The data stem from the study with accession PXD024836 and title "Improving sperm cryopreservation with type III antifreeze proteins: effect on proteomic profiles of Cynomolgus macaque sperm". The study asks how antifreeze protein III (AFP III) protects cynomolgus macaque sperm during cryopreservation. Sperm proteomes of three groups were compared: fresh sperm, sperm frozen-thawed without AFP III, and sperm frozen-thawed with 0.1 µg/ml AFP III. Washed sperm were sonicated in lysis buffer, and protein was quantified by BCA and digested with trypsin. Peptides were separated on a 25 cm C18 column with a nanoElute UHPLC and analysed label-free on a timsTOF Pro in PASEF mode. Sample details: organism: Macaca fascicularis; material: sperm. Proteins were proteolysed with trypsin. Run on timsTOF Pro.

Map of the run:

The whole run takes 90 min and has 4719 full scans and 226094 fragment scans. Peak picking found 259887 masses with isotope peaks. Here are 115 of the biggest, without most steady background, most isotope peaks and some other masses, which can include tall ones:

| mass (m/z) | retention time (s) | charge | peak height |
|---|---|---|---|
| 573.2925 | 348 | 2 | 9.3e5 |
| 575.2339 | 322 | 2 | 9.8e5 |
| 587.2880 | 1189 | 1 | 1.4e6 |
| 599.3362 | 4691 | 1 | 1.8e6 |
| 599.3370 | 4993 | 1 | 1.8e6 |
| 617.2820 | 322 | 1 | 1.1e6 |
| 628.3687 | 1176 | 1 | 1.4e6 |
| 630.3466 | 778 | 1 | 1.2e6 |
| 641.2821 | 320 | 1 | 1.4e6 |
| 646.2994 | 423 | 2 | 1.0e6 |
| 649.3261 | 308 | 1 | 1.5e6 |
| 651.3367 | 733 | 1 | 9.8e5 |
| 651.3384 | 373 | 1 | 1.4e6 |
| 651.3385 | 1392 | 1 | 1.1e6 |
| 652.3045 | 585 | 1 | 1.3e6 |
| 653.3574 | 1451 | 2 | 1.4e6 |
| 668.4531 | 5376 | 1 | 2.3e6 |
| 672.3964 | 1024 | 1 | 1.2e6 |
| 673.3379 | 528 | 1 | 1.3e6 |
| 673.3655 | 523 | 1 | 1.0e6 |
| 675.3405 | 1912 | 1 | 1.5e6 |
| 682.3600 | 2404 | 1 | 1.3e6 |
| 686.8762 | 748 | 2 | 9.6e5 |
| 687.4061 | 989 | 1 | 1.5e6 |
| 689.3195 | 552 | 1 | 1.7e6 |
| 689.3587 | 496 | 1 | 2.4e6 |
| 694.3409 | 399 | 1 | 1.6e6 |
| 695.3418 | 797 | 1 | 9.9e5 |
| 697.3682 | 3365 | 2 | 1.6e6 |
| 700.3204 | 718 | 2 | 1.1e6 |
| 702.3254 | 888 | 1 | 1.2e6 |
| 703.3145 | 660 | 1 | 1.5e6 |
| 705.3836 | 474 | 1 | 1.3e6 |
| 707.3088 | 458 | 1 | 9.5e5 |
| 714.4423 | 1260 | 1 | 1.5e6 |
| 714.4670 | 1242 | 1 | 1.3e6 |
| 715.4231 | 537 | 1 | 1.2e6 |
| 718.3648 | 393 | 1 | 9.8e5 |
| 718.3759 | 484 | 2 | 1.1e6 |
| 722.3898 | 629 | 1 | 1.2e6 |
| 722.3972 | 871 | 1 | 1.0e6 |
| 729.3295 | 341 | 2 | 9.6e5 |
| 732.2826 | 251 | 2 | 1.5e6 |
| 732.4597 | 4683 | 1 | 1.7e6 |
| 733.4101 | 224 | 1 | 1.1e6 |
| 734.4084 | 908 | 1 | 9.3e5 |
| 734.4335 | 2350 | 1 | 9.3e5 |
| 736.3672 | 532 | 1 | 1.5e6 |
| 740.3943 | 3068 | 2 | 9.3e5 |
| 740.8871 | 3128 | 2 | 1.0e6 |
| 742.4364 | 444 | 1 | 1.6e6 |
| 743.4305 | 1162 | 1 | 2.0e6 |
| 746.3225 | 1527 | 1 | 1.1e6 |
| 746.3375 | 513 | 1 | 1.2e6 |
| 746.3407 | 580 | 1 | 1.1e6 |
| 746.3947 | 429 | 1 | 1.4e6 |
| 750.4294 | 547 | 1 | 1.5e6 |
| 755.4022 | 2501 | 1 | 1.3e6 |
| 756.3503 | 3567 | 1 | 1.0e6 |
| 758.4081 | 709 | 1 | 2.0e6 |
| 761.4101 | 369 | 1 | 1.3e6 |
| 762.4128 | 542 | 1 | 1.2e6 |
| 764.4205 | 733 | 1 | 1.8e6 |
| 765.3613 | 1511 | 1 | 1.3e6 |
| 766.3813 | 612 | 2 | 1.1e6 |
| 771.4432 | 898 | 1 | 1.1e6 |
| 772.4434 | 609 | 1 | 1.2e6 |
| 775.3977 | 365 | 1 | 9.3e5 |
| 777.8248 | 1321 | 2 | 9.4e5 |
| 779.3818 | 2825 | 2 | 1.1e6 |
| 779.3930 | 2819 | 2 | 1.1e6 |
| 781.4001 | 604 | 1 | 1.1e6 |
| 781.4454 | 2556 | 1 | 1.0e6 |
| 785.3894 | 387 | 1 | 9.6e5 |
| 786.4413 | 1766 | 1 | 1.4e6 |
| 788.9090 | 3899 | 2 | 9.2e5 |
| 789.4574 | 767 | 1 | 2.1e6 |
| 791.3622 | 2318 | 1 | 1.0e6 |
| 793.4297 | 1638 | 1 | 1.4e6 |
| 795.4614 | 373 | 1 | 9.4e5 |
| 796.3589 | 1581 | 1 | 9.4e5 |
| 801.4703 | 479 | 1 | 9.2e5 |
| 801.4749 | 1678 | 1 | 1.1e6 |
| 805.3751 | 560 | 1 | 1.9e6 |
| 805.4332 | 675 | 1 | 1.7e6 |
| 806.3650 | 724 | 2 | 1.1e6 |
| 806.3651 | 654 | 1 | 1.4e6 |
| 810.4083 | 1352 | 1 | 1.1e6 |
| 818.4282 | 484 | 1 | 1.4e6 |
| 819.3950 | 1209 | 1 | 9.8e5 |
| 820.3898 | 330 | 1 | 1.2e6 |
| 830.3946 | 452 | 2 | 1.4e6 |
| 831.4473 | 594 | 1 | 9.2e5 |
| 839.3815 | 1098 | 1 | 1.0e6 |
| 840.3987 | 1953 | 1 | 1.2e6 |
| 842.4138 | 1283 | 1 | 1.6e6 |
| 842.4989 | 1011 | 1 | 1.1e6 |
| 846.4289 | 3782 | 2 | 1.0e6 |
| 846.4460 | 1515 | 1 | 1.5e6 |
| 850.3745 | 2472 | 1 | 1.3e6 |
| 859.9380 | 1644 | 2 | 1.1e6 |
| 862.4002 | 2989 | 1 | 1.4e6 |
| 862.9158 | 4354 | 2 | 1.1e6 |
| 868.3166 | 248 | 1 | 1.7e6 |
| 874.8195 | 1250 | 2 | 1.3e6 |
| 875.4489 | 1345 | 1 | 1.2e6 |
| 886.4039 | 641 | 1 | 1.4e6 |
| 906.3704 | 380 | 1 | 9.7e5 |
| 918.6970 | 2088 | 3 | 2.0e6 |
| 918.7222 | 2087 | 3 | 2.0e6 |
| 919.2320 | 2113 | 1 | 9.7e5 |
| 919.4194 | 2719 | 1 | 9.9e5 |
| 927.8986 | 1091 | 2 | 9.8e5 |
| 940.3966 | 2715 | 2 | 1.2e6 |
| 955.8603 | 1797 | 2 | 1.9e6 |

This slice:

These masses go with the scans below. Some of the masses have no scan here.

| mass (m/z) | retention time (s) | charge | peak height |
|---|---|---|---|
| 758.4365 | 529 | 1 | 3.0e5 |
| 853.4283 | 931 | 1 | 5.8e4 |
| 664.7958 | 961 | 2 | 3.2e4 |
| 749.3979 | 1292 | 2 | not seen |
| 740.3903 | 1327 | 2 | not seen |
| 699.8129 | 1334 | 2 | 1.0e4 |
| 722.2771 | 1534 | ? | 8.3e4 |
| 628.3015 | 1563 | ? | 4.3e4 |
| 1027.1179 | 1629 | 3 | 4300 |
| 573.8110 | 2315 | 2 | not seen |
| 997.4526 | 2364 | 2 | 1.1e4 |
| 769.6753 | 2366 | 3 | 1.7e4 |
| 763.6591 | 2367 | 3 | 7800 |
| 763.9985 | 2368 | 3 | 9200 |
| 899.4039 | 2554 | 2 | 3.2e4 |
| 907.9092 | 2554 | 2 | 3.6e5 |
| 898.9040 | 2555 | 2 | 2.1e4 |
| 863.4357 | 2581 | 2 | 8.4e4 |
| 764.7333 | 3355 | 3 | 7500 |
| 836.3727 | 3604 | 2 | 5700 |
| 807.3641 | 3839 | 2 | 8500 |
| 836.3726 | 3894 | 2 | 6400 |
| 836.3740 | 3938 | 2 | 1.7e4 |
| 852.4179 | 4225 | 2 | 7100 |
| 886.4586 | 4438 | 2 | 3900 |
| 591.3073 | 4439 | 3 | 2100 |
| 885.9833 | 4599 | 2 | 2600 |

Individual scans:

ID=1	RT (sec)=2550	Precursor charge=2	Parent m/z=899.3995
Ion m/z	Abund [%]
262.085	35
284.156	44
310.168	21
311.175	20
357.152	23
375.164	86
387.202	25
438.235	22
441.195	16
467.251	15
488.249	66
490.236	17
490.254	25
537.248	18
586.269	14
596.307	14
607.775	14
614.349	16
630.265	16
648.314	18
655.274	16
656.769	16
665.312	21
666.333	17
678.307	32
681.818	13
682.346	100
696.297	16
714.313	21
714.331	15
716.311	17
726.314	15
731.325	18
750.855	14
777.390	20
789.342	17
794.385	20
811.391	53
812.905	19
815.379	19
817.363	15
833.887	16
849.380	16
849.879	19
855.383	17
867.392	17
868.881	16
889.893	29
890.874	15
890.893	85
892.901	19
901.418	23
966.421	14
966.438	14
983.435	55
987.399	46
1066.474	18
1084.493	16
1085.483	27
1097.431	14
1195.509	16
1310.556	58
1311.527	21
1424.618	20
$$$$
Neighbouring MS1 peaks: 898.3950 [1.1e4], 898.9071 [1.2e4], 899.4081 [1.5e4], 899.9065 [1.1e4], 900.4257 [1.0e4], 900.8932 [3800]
Possible sequences:
1. TC[Carbamidomethyl]LLN[Ammonia-loss]ETGDEPFQYK, 0.75
Fragment ions: b2 262.085, y2 310.168, b3-H2O 357.152, b3 375.164, int(C[Carbamidomethyl]LL) 387.202, y3 438.235, int(LN[Ammonia-loss]ET) 441.195, b4 488.249, y5-NH3 665.312, y5 682.346, b6-H2O 696.297, b6 714.313, y6-NH3 794.385, y6 811.391, precursor-NH3 2+ 890.893, y8-NH3 966.421, y8 983.435, b9 987.399, y9-H2O 1066.474, y9 1084.493, b11-H2O 1195.509, y11 1310.556

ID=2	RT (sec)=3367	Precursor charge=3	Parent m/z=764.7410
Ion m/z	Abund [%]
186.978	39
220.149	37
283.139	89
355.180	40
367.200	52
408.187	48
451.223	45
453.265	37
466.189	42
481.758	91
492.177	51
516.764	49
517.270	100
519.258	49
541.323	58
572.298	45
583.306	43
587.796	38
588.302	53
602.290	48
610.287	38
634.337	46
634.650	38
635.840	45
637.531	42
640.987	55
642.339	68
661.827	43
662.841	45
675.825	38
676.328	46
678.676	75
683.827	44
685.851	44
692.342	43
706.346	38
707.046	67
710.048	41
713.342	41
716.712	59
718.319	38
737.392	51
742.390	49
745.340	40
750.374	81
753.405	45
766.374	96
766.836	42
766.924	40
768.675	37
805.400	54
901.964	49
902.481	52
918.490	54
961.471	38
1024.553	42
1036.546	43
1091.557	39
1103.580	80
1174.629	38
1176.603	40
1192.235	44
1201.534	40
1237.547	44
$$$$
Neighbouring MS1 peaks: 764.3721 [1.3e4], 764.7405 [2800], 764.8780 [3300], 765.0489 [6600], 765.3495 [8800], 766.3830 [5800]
Possible sequences: not identified

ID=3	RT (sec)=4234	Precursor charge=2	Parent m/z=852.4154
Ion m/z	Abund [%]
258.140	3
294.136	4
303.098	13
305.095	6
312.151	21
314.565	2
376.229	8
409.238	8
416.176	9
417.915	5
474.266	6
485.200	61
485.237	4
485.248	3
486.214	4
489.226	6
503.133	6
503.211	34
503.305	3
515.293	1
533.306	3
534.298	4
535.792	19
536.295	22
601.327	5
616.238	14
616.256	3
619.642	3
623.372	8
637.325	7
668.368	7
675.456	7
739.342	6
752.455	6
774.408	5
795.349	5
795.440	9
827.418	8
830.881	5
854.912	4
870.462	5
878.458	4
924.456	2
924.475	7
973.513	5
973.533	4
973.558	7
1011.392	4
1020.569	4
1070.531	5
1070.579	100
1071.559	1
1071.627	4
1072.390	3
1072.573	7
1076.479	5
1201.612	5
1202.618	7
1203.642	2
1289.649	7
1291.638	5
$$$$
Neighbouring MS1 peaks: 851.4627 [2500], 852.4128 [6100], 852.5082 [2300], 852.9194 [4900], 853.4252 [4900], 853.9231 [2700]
Possible sequences:
1. [Acetyl]-MEISMPPPQIYVEK, 0.90
Fragment ions: y2-H2O 258.140, b2 303.098, b3 416.176, b4-H2O 485.200, b4 503.211, int(PPPQI) 533.306, y9 2+ 535.792, y9 2+ M+1 536.295, int(PQIYV) 601.327, b5-H2O 616.238, y8 973.533, y9 1070.579, y10 1201.612, y10 M+1 1202.618

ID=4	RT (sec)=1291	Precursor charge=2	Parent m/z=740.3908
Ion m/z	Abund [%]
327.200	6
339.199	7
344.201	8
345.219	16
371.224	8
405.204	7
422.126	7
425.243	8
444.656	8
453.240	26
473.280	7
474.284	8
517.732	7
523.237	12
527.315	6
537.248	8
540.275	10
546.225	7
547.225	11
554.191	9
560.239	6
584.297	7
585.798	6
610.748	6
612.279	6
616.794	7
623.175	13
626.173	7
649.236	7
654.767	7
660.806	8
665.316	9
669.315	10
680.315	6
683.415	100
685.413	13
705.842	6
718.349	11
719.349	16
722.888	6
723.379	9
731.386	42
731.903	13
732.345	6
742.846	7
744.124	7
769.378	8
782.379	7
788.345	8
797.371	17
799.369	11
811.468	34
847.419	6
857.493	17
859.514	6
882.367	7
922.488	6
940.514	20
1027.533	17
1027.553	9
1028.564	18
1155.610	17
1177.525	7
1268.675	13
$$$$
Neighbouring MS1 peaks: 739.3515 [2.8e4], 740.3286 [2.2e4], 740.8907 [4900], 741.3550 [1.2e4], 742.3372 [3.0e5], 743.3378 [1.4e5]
Possible sequences:
1. QT[Dehydrated]LQSEQPLQVAR, 0.85
Fragment ions: int(QPL) 339.199, y3 345.219, b4 453.240, y4 473.280, b5-NH3 523.237, b5 540.275, b6 669.315, y6 683.415, precursor-H2O 2+ 731.386, a7 769.378, b7 797.371, y7 811.468, y8-H2O 922.488, y8 940.514, y9 1027.553, y10 1155.610, y11 1268.675

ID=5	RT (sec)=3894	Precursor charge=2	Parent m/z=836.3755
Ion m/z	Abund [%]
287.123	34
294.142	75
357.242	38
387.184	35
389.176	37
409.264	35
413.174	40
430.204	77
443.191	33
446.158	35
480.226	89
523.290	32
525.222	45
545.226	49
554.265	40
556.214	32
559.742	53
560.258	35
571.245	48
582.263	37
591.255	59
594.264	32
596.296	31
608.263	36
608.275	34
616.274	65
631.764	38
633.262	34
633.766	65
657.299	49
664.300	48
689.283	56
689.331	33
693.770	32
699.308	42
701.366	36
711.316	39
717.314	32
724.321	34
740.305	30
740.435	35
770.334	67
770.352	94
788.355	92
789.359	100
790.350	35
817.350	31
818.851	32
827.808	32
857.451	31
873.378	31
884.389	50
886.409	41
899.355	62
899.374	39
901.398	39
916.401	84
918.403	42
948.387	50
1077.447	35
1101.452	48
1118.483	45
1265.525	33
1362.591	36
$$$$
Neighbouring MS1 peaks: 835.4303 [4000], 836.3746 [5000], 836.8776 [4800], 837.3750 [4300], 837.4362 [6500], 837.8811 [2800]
Possible sequences:
1. VAMQDATAQMAM[Oxidation]LQF, 0.95
Fragment ions: y2 294.142, b4-NH3 413.174, b4 430.204, b5 545.226, y4 554.265, y5-NH3 608.275, b6 616.274, b7-H2O 699.308, b7 717.314, b8-H2O 770.352, b8 788.355, y7 884.389, b9-NH3 899.374, b9 916.401, b11-NH3 1101.452, b11 1118.483, b12 1265.525

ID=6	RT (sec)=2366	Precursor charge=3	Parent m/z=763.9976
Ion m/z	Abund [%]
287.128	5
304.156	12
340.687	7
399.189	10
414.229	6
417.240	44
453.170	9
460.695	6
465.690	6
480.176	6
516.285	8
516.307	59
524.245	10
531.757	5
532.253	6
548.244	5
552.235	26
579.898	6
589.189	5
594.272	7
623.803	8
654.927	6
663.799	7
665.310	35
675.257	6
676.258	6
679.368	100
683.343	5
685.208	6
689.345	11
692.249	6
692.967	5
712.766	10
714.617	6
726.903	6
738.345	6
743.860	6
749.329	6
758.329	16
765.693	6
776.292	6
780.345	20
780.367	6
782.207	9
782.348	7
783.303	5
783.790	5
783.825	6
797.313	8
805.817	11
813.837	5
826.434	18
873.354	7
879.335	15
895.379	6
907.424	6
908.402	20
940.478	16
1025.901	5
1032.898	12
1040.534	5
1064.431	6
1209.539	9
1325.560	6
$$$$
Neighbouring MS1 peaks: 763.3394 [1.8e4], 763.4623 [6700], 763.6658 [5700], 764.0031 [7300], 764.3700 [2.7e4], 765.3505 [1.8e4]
Possible sequences: no peptide assigned

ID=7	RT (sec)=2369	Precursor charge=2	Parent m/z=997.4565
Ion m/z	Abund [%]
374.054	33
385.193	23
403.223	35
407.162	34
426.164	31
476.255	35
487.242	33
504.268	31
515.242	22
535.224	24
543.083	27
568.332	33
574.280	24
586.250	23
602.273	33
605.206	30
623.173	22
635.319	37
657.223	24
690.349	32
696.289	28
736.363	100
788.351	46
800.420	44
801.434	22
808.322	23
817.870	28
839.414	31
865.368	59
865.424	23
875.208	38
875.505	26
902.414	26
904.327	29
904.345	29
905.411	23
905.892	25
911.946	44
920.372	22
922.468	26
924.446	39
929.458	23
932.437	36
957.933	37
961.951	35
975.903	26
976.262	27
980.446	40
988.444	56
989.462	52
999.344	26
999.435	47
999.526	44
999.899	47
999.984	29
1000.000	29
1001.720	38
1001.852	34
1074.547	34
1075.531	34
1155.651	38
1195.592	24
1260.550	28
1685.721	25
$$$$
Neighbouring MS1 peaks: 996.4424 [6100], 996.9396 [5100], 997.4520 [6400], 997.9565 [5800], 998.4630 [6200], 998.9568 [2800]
Possible sequences:
1. ALSENSGM[Oxidation]NPIQTMTEVR, 0.99
Fragment ions: y3 403.223, y4-NH3 487.242, y4 504.268, b5 515.242, a6 574.280, b6 602.273, y5 635.319, y6 736.363, y14-H2O 2+ 788.351, y16 2+ 905.411, b9 920.372, y17 2+ 961.951, precursor-H2O 2+ 988.444, b10-H2O 999.435, y9 1074.547

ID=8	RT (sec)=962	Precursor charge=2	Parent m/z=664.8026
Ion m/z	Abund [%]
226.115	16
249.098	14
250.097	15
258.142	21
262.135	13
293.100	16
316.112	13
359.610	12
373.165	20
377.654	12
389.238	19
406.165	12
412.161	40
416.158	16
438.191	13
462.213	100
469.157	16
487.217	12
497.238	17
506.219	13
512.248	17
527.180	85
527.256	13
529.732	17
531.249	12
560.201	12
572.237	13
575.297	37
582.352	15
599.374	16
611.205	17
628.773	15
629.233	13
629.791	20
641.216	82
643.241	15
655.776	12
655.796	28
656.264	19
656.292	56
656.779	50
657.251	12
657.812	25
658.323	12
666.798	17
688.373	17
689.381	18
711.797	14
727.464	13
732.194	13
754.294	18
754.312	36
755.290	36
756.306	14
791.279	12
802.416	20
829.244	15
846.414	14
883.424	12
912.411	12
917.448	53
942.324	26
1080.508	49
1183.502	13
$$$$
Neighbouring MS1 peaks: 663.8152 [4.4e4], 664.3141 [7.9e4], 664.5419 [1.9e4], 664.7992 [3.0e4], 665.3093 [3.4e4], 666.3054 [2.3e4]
Possible sequences:
1. [Glu->pyro-Glu]-EHYDNLLAEDK, 0.75
Fragment ions: b2 249.098, y2 262.135, int(AED) 316.112, y3-H2O 373.165, b6 2+ 377.654, b3 412.161, y4 462.213, int(YDNL) 506.219, b4 527.180, y5 575.297, b5 641.216, precursor-H2O 2+ 655.796, precursor-NH3 2+ 656.292, y6 688.373, b6 754.312, y7 802.416, y8 917.448, y9 1080.508

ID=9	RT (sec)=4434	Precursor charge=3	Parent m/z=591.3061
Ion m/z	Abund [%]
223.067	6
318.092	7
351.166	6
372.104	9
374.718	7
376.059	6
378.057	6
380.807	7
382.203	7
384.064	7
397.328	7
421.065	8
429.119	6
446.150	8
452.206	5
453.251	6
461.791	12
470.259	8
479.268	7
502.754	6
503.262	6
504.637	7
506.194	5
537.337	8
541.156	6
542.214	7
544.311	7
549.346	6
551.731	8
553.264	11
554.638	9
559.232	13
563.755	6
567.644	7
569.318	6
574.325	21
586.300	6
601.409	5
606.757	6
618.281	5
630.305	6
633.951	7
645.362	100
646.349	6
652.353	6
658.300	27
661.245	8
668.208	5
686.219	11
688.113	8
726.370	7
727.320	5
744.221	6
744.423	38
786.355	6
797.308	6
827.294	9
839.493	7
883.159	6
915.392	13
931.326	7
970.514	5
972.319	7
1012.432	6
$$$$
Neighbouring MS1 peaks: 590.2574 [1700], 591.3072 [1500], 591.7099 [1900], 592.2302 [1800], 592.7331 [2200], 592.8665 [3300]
Possible sequences:
1. SNDEIVQELVASIQAR, 0.99
Fragment ions: b4-NH3 429.119, b4 446.150, y4-NH3 470.259, b5-NH3 542.214, b5 559.232, y5 574.325, a6 630.305, y6 645.362, b6 658.300, y7 744.423, b7 786.355, y8-H2O 839.493, b8 915.392

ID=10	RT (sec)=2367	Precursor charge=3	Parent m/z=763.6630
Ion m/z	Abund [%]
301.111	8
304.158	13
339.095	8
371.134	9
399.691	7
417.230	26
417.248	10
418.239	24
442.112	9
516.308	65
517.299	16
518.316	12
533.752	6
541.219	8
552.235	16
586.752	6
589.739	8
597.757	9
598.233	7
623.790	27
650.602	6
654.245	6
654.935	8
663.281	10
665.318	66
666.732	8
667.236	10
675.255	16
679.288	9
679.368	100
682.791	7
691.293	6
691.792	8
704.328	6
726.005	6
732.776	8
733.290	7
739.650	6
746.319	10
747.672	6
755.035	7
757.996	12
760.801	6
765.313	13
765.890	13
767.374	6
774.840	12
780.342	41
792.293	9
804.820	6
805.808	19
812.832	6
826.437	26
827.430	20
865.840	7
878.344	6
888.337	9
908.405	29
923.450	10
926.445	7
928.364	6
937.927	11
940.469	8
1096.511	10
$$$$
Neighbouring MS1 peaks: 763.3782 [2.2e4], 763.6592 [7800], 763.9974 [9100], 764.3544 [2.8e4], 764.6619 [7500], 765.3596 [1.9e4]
Possible sequences:
1. ADEHVIDQGDDGD[Dehydrated]NFYVIER, 0.40
2. ADEHVIDQGD[Dehydrated]DGDNFYVIER, 0.25
3. ADEHVIDQGDD[Dehydrated]GDNFYVIER, 0.25
Too few site-determining ions to place the modification firmly.
Fragment ions for the first candidate: int(DQG) 301.111, y2 304.158, y4 516.308, b5 552.235, b11 2+ 598.233, b6 665.318, b13 2+ 675.255, y5 679.368, y12-NH3 2+ 682.791, y12 2+ 691.293, y12 2+ M+1 691.792, y13-H2O 2+ 746.319, precursor-NH3 3+ 757.996, b7 780.342, b15 2+ 805.808, y14 2+ 812.832, y6 826.437, b16-H2O 2+ 878.344, b8 908.405, y7-NH3 923.450, b17-NH3 2+ 928.364, y7 940.469

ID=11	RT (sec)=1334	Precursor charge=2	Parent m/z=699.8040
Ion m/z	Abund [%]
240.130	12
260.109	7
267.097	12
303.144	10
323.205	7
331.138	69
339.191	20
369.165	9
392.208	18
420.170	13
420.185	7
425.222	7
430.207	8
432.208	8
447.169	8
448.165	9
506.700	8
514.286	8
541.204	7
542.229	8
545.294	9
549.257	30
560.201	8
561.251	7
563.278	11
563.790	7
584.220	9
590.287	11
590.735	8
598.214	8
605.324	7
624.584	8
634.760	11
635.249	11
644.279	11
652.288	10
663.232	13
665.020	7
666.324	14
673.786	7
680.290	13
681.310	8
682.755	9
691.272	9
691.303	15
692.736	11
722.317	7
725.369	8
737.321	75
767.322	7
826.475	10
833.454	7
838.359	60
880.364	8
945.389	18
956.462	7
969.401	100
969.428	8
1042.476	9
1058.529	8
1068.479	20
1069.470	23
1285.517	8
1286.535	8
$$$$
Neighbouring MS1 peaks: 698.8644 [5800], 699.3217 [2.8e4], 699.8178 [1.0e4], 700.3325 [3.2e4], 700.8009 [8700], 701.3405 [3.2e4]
Possible sequences:
1. IGC[Carbamidomethyl]VMTGMTADSR, 0.99
Fragment ions: a3 303.144, b3 331.138, y7 2+ 369.165, b4 430.207, int(GC[Carbamidomethyl]VM) 448.165, y5 549.257, b5 561.251, y12-NH3 2+ 634.760, b6-H2O 644.279, y6 680.290, precursor-NH3 2+ 691.303, y7 737.321, y8 838.359, y9 969.401, y10 1068.479, y12 1285.517

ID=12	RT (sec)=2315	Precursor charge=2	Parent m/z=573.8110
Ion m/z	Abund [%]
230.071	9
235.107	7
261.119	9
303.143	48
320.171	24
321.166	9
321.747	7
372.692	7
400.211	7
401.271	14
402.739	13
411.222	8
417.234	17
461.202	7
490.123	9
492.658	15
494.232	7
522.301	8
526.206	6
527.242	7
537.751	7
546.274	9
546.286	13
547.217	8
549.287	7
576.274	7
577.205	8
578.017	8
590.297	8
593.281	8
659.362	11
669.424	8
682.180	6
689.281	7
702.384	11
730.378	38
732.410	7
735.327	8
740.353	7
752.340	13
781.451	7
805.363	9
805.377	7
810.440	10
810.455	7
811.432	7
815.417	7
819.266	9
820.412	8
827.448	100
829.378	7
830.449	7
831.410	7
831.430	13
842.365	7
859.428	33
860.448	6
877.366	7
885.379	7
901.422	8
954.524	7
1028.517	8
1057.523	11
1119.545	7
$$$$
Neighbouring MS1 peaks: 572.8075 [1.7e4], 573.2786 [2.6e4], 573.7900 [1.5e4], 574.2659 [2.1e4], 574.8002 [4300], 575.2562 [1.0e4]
Possible sequences:
1. YRPALEELR, 0.99
Fragment ions: b2-NH3 303.143, b2 320.171, y3-NH3 400.211, int(PALE) 411.222, y3 417.234, y4 546.286, y5 659.362, a6 702.384, b6 730.378, y7-NH3 810.440, y7 827.448, a7 831.430, b7 859.428

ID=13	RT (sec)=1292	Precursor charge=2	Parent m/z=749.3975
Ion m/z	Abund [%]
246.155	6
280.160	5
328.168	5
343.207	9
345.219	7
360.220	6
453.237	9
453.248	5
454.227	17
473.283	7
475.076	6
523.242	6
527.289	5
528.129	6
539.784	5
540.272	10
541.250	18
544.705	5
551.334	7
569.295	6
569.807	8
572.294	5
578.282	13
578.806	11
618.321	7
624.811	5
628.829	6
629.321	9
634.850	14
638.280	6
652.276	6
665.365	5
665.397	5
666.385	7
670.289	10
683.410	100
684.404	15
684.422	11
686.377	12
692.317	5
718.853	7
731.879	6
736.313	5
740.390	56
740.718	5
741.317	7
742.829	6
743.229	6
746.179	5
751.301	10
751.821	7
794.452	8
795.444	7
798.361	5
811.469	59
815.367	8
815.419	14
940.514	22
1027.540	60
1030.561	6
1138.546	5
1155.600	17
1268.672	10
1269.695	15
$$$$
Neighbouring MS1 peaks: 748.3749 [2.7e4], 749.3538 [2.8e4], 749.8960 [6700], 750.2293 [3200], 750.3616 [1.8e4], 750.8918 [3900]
Against scan 4, this peptide measures about 18.01 Da heavier. Shared peaks include that scan's y3, y4, y6, y7, y8, y9, y10 and y11. Moved by the same mass: that scan's b7 to 815.367.
Possible sequences:
1. QTLQSEQPLQVAR, 0.99
Fragment ions: y2 246.155, y3 345.219, b4-H2O 453.248, b4-NH3 454.227, y4 473.283, b5-H2O 540.272, b5-NH3 541.250, y10-H2O 2+ 569.295, y11 2+ 634.850, y6-NH3 666.385, b6-NH3 670.289, y6 683.410, precursor-H2O 2+ 740.390, y7-NH3 794.452, b7-NH3 798.361, y7 811.469, b7 815.367, y8 940.514, y9 1027.540, y10 1155.600, y11 1268.672

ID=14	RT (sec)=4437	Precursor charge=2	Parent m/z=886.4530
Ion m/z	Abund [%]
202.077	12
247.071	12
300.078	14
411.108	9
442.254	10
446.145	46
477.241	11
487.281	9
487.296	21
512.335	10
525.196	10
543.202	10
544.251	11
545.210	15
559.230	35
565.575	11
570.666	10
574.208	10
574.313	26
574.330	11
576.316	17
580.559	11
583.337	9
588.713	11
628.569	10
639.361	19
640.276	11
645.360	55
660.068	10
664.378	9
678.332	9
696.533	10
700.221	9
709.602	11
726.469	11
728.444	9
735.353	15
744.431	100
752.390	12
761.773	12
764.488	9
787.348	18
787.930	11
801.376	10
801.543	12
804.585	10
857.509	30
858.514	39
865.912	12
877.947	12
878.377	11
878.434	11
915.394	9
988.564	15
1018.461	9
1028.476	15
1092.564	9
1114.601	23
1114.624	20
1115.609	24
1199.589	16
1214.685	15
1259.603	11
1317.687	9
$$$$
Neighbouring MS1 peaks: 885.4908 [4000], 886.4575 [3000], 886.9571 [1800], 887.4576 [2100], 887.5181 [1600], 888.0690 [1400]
The same neutral mass as scan 9, at another charge and at about the same time. The peaks in common include scan 9's b4, b5, b8, y5, y6 and y7.
Possible sequences:
1. SNDEIVQELVASIQAR, 0.99
Fragment ions: b2 202.077, b3-NH3 300.078, b4 446.145, y4 487.296, b5 559.230, y5 574.330, b6-H2O 640.276, y6 645.360, y7 744.431, y8 857.509, precursor-NH3 2+ 877.947, b8 915.394, b9 1028.476, y10 1114.624

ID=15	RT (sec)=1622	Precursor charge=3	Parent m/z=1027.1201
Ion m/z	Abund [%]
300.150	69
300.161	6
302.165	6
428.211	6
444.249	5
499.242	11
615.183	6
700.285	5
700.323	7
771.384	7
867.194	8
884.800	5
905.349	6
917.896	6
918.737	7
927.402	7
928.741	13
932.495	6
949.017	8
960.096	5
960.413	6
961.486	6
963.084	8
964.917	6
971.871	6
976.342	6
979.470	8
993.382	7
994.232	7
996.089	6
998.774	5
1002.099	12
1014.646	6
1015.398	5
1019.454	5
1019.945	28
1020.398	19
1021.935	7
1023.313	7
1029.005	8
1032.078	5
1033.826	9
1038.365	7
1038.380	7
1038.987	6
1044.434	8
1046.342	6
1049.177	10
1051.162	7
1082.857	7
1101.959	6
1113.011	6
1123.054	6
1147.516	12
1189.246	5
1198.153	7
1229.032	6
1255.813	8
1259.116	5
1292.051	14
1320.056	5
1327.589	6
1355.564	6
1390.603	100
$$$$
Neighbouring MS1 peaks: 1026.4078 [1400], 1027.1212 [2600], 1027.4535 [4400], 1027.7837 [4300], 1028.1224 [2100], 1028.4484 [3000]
Possible sequences:
1. SLIEQEAAYEPTHHESSQPSAC[Carbamidomethyl]QAGAPPS, 0.60
Fragment ions: y3 300.150, y5 428.211, y6 499.242, b7 771.384, y27 3+ 960.413, b18 2+ 1019.454, b26 2+ 1390.603

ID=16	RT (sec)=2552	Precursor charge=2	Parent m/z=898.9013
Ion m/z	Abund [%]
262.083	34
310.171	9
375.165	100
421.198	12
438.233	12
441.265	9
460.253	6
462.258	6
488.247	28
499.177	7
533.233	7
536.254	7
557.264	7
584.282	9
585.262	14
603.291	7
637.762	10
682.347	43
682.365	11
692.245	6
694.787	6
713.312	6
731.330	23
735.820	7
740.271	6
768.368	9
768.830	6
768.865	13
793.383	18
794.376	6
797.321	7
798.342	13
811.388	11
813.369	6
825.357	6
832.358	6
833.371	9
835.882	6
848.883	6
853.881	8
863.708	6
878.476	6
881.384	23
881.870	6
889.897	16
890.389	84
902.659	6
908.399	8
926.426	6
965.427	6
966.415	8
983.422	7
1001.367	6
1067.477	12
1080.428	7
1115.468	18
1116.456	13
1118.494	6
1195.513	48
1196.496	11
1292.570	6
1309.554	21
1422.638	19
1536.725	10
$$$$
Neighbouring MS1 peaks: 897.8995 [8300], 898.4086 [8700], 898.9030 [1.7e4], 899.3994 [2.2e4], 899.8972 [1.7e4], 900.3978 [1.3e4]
Possible sequences: none found

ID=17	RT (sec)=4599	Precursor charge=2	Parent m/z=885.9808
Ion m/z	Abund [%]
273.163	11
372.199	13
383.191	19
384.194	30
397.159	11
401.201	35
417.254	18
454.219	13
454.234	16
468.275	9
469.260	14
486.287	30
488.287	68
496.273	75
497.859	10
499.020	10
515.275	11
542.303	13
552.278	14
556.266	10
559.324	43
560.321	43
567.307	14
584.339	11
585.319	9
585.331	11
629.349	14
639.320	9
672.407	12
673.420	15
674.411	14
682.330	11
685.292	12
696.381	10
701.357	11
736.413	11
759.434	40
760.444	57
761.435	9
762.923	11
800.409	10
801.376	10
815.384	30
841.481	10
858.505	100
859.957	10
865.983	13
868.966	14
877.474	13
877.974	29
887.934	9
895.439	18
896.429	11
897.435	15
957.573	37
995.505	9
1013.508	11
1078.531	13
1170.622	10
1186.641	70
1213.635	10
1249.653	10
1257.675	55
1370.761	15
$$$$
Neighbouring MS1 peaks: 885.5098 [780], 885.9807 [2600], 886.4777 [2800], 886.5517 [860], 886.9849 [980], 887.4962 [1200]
Possible sequences:
1. GLETIANDVVSLAAK[Carbamyl]AR, 0.90
Fragment ions: b4-H2O 383.191, b4 401.201, y3 417.254, y4 488.287, b5-H2O 496.273, y5-NH3 542.303, y5 559.324, b6-H2O 567.307, b6 585.319, y12 2+ 629.349, y6 672.407, b7-NH3 682.330, y14 2+ 736.413, y7 759.434, y8-NH3 841.481, y8 858.505, precursor-NH3 2+ 877.474, b9-H2O 895.439, b9-NH3 896.429, y9 957.573, b10-NH3 995.505, y11 1186.641, y12 1257.675, y13 1370.761

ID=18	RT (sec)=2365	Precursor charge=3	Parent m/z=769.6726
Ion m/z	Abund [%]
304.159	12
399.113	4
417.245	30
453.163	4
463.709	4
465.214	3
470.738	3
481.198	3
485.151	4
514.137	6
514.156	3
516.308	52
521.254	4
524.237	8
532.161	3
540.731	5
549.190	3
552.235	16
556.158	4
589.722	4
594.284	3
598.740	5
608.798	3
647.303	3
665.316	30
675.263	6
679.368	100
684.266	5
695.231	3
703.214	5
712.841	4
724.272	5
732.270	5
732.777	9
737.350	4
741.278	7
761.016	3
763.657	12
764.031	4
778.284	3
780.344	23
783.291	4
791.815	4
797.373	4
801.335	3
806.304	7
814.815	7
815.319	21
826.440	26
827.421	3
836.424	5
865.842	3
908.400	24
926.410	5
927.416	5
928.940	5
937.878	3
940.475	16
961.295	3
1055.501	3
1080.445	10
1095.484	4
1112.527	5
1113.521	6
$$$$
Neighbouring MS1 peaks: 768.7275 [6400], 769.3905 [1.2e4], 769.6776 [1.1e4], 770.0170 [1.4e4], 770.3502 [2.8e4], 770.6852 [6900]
Possible sequences:
1. ADEHVIDQGDDGDNFYVIER, 0.99
Fragment ions: y2 304.159, y3 417.245, b4 453.163, y7 2+ 470.738, int(DEHV) 481.198, y4 516.308, a5 524.237, b10 2+ 540.731, b5 552.235, b11-NH3 2+ 589.722, b6-H2O 647.303, b6 665.316, b13-H2O 2+ 675.263, y5 679.368, b13 2+ 684.266, b14-H2O 2+ 732.270, b14-NH3 2+ 732.777, b14 2+ 741.278, precursor-H2O 3+ 763.657, b7 780.344, b15-NH3 2+ 806.304, b15 2+ 814.815, y6 826.440, b8 908.400, y7 940.475, y8 1055.501, b10 1080.445, y9-NH3 1095.484, y9 1112.527, y9 M+1 1113.521

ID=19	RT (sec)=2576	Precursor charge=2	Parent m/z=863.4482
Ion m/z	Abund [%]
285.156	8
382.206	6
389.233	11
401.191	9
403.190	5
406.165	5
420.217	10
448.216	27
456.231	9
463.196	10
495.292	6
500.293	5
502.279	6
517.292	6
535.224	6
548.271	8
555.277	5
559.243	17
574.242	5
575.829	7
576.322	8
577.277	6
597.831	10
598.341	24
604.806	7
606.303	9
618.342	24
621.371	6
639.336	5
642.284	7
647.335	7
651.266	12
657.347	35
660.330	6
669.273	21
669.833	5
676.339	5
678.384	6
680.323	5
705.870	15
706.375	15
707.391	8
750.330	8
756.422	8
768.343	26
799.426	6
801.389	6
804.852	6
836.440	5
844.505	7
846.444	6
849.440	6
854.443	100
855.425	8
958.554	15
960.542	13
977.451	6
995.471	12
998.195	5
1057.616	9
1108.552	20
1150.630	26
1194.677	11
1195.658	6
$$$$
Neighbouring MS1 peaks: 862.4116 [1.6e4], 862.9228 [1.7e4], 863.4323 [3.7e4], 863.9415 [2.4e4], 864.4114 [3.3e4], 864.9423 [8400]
Possible sequences:
1. ESVTDHVNLITQLEK, 0.99
Fragment ions: y3 389.233, y4 517.292, y10 2+ 597.831, y5 618.342, b6-H2O 651.266, b12-H2O 2+ 660.330, b6 669.273, y12 2+ 705.870, y12 2+ M+1 706.375, b7-H2O 750.330, b7 768.343, y7 844.505, precursor-H2O 2+ 854.443, y8 958.554, b9-H2O 977.451, b9 995.471, y9 1057.616, b10 1108.552, y10 1194.677

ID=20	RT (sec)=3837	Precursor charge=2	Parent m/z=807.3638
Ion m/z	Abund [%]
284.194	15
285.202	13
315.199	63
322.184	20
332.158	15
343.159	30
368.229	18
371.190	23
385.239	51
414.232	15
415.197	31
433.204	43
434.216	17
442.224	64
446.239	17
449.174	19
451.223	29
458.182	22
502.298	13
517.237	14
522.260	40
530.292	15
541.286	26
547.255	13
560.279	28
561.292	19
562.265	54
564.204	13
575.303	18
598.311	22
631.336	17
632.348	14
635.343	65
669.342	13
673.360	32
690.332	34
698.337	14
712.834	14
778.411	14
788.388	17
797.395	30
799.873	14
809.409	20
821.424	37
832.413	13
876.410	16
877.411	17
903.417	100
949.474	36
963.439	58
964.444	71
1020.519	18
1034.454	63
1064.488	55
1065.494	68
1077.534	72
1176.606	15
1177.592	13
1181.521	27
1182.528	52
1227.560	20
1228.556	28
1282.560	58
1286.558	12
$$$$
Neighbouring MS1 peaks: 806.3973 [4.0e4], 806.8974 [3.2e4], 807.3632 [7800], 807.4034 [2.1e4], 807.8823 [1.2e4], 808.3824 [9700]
Possible sequences:
1. SMITFMDDLNMPAK, 0.99
Fragment ions: y3 315.199, b3 332.158, int(DLN) 343.159, b4-H2O 415.197, b4 433.204, y4 446.239, int(DDLN) 458.182, y5 560.279, b5-H2O 562.265, y6 673.360, y12 2+ 698.337, y7 788.388, y8 903.417, y9 1034.454, y10 1181.521, y11 1282.560
Looks chimeric with: GLLTYTSWEDALSR, 2+, precursor 806.39. Ions: b3 284.194, b4 385.239, y5 561.292, y6 690.332, y7 876.410, y8 963.439, y9 1064.488

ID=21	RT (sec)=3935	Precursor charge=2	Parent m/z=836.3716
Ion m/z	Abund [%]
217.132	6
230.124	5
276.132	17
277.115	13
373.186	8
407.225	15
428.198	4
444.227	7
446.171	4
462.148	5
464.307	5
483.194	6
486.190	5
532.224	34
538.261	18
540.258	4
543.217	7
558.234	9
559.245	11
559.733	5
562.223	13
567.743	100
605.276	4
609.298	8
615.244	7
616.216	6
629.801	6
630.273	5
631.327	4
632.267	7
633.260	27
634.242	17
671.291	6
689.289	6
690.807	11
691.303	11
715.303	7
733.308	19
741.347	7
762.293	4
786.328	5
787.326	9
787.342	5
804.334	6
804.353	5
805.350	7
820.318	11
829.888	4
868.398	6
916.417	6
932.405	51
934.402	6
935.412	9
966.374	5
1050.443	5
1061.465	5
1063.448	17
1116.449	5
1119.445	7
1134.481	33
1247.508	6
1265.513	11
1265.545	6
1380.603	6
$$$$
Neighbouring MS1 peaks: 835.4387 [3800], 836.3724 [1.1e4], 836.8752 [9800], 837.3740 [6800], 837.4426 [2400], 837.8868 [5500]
Possible sequences:
1. VAM[Oxidation]QDATAQMAMLQF, 0.99
Fragment ions: y2-H2O 276.132, y2-NH3 277.115, int(MLQ) 373.186, y3 407.225, b4-H2O 428.198, int(AMLQ) 444.227, y4 538.261, b5-H2O 543.217, y5 609.298, b6-NH3 615.244, b6 632.267, b7-H2O 715.303, b7 733.308, b8-H2O 786.328, b8-NH3 787.326, b8 804.353, y7 868.398, b9 932.405, b10 1063.448, b11 1134.481, b12-H2O 1247.508, b12 1265.513

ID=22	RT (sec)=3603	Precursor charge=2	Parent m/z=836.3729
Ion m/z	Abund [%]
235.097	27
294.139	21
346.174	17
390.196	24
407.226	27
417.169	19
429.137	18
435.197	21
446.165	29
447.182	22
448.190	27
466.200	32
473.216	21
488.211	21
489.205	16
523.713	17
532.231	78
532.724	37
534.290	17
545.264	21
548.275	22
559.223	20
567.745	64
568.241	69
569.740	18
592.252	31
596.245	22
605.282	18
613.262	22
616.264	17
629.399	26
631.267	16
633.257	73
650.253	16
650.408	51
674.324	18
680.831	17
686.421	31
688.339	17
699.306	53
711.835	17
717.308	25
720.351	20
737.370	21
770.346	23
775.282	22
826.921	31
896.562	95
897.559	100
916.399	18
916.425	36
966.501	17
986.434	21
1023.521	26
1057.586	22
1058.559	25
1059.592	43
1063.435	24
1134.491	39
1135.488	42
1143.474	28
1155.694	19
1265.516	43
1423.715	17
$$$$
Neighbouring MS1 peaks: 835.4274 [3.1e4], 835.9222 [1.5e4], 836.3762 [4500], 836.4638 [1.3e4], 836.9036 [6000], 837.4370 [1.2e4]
The same precursor as scan 21, but 6 min earlier. A modification may sit on another residue here, which would move the fragments between the two sites. Recurring here: scan 21's b10, b11, b12 and y3.
Possible sequences:
1. VAMQDATAQM[Oxidation]AMLQF, 0.90
Fragment ions: y2 294.139, y3-NH3 390.196, y3 407.226, b6 616.264, b7-H2O 699.306, b7 717.308, b8-H2O 770.346, b9 916.425, b10 1063.435, b11 1134.491, b11 M+1 1135.488, b12 1265.516

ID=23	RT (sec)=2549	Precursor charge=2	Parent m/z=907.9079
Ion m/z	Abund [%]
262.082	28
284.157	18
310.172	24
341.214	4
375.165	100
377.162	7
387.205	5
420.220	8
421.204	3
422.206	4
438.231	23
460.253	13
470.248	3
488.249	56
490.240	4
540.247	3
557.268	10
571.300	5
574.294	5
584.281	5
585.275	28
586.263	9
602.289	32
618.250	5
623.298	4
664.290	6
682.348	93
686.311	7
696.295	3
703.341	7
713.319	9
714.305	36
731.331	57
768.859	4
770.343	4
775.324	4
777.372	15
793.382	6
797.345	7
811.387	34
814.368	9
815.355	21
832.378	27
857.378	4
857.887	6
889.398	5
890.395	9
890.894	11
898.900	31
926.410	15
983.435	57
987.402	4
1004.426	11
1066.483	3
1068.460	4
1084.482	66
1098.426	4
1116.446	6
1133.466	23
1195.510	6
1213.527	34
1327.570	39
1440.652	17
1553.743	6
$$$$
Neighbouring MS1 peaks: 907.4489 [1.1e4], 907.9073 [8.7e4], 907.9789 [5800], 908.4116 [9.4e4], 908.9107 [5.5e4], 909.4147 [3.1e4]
Possible sequences:
1. TC[Carbamidomethyl]LLNETGDEPFQYK, 0.99
Fragment ions: b2 262.082, y2 310.172, int(LLN) 341.214, b3 375.165, int(C[Carbamidomethyl]LL) 387.205, y3-H2O 420.220, y3-NH3 421.204, y3 438.231, a4 460.253, b4 488.249, a5 574.294, b5-H2O 584.281, b5 602.289, y11 2+ 664.290, y5 682.348, a6 703.341, b6-H2O 713.319, b6-NH3 714.305, b6 731.331, y13-NH3 2+ 768.859, y13 2+ 777.372, y6-H2O 793.382, y6 811.387, b7-H2O 814.368, b7-NH3 815.355, b7 832.378, y14 2+ 857.378, y14 2+ M+1 857.887, b8 889.398, precursor-H2O 2+ 898.900, y7 926.410, y8 983.435, b9-NH3 987.402, b9 1004.426, y9-H2O 1066.483, y9 1084.482, b10-NH3 1116.446, b10 1133.466, y10-H2O 1195.510, y10 1213.527, y11 1327.570, y12 1440.652, y13 1553.743

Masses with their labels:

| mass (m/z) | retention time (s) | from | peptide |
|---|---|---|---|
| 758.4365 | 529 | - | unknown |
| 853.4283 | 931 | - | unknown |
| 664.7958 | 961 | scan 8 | [Glu->pyro-Glu]-EHYDNLLAEDK (uncertain) |
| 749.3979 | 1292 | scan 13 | QTLQSEQPLQVAR |
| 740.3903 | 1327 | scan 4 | QT[Dehydrated]LQSEQPLQVAR |
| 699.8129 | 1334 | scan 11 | IGC[Carbamidomethyl]VMTGMTADSR |
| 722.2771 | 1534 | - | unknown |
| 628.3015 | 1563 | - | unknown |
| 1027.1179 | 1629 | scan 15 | SLIEQEAAYEPTHHESSQPSAC[Carbamidomethyl]QAGAPPS (uncertain) |
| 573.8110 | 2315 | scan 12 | YRPALEELR |
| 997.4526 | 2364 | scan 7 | ALSENSGM[Oxidation]NPIQTMTEVR |
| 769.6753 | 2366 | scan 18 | ADEHVIDQGDDGDNFYVIER |
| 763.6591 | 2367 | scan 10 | ADEHVIDQGDDGD[Dehydrated]NFYVIER (site uncertain) |
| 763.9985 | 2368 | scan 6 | unknown |
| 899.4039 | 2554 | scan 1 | TC[Carbamidomethyl]LLN[Ammonia-loss]ETGDEPFQYK (uncertain) |
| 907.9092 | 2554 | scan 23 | TC[Carbamidomethyl]LLNETGDEPFQYK |
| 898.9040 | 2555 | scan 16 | unknown |
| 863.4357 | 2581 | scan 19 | ESVTDHVNLITQLEK |
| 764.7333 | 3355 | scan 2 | unknown |
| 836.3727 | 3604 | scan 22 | VAMQDATAQM[Oxidation]AMLQF |
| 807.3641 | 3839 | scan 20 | SMITFMDDLNMPAK |
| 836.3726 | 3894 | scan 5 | VAMQDATAQMAM[Oxidation]LQF |
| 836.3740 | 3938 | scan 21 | VAM[Oxidation]QDATAQMAMLQF |
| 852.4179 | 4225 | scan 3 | [Acetyl]-MEISMPPPQIYVEK |
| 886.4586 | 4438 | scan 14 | SNDEIVQELVASIQAR |
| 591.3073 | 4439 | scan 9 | SNDEIVQELVASIQAR |
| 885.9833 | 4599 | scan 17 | GLETIANDVVSLAAK[Carbamyl]AR |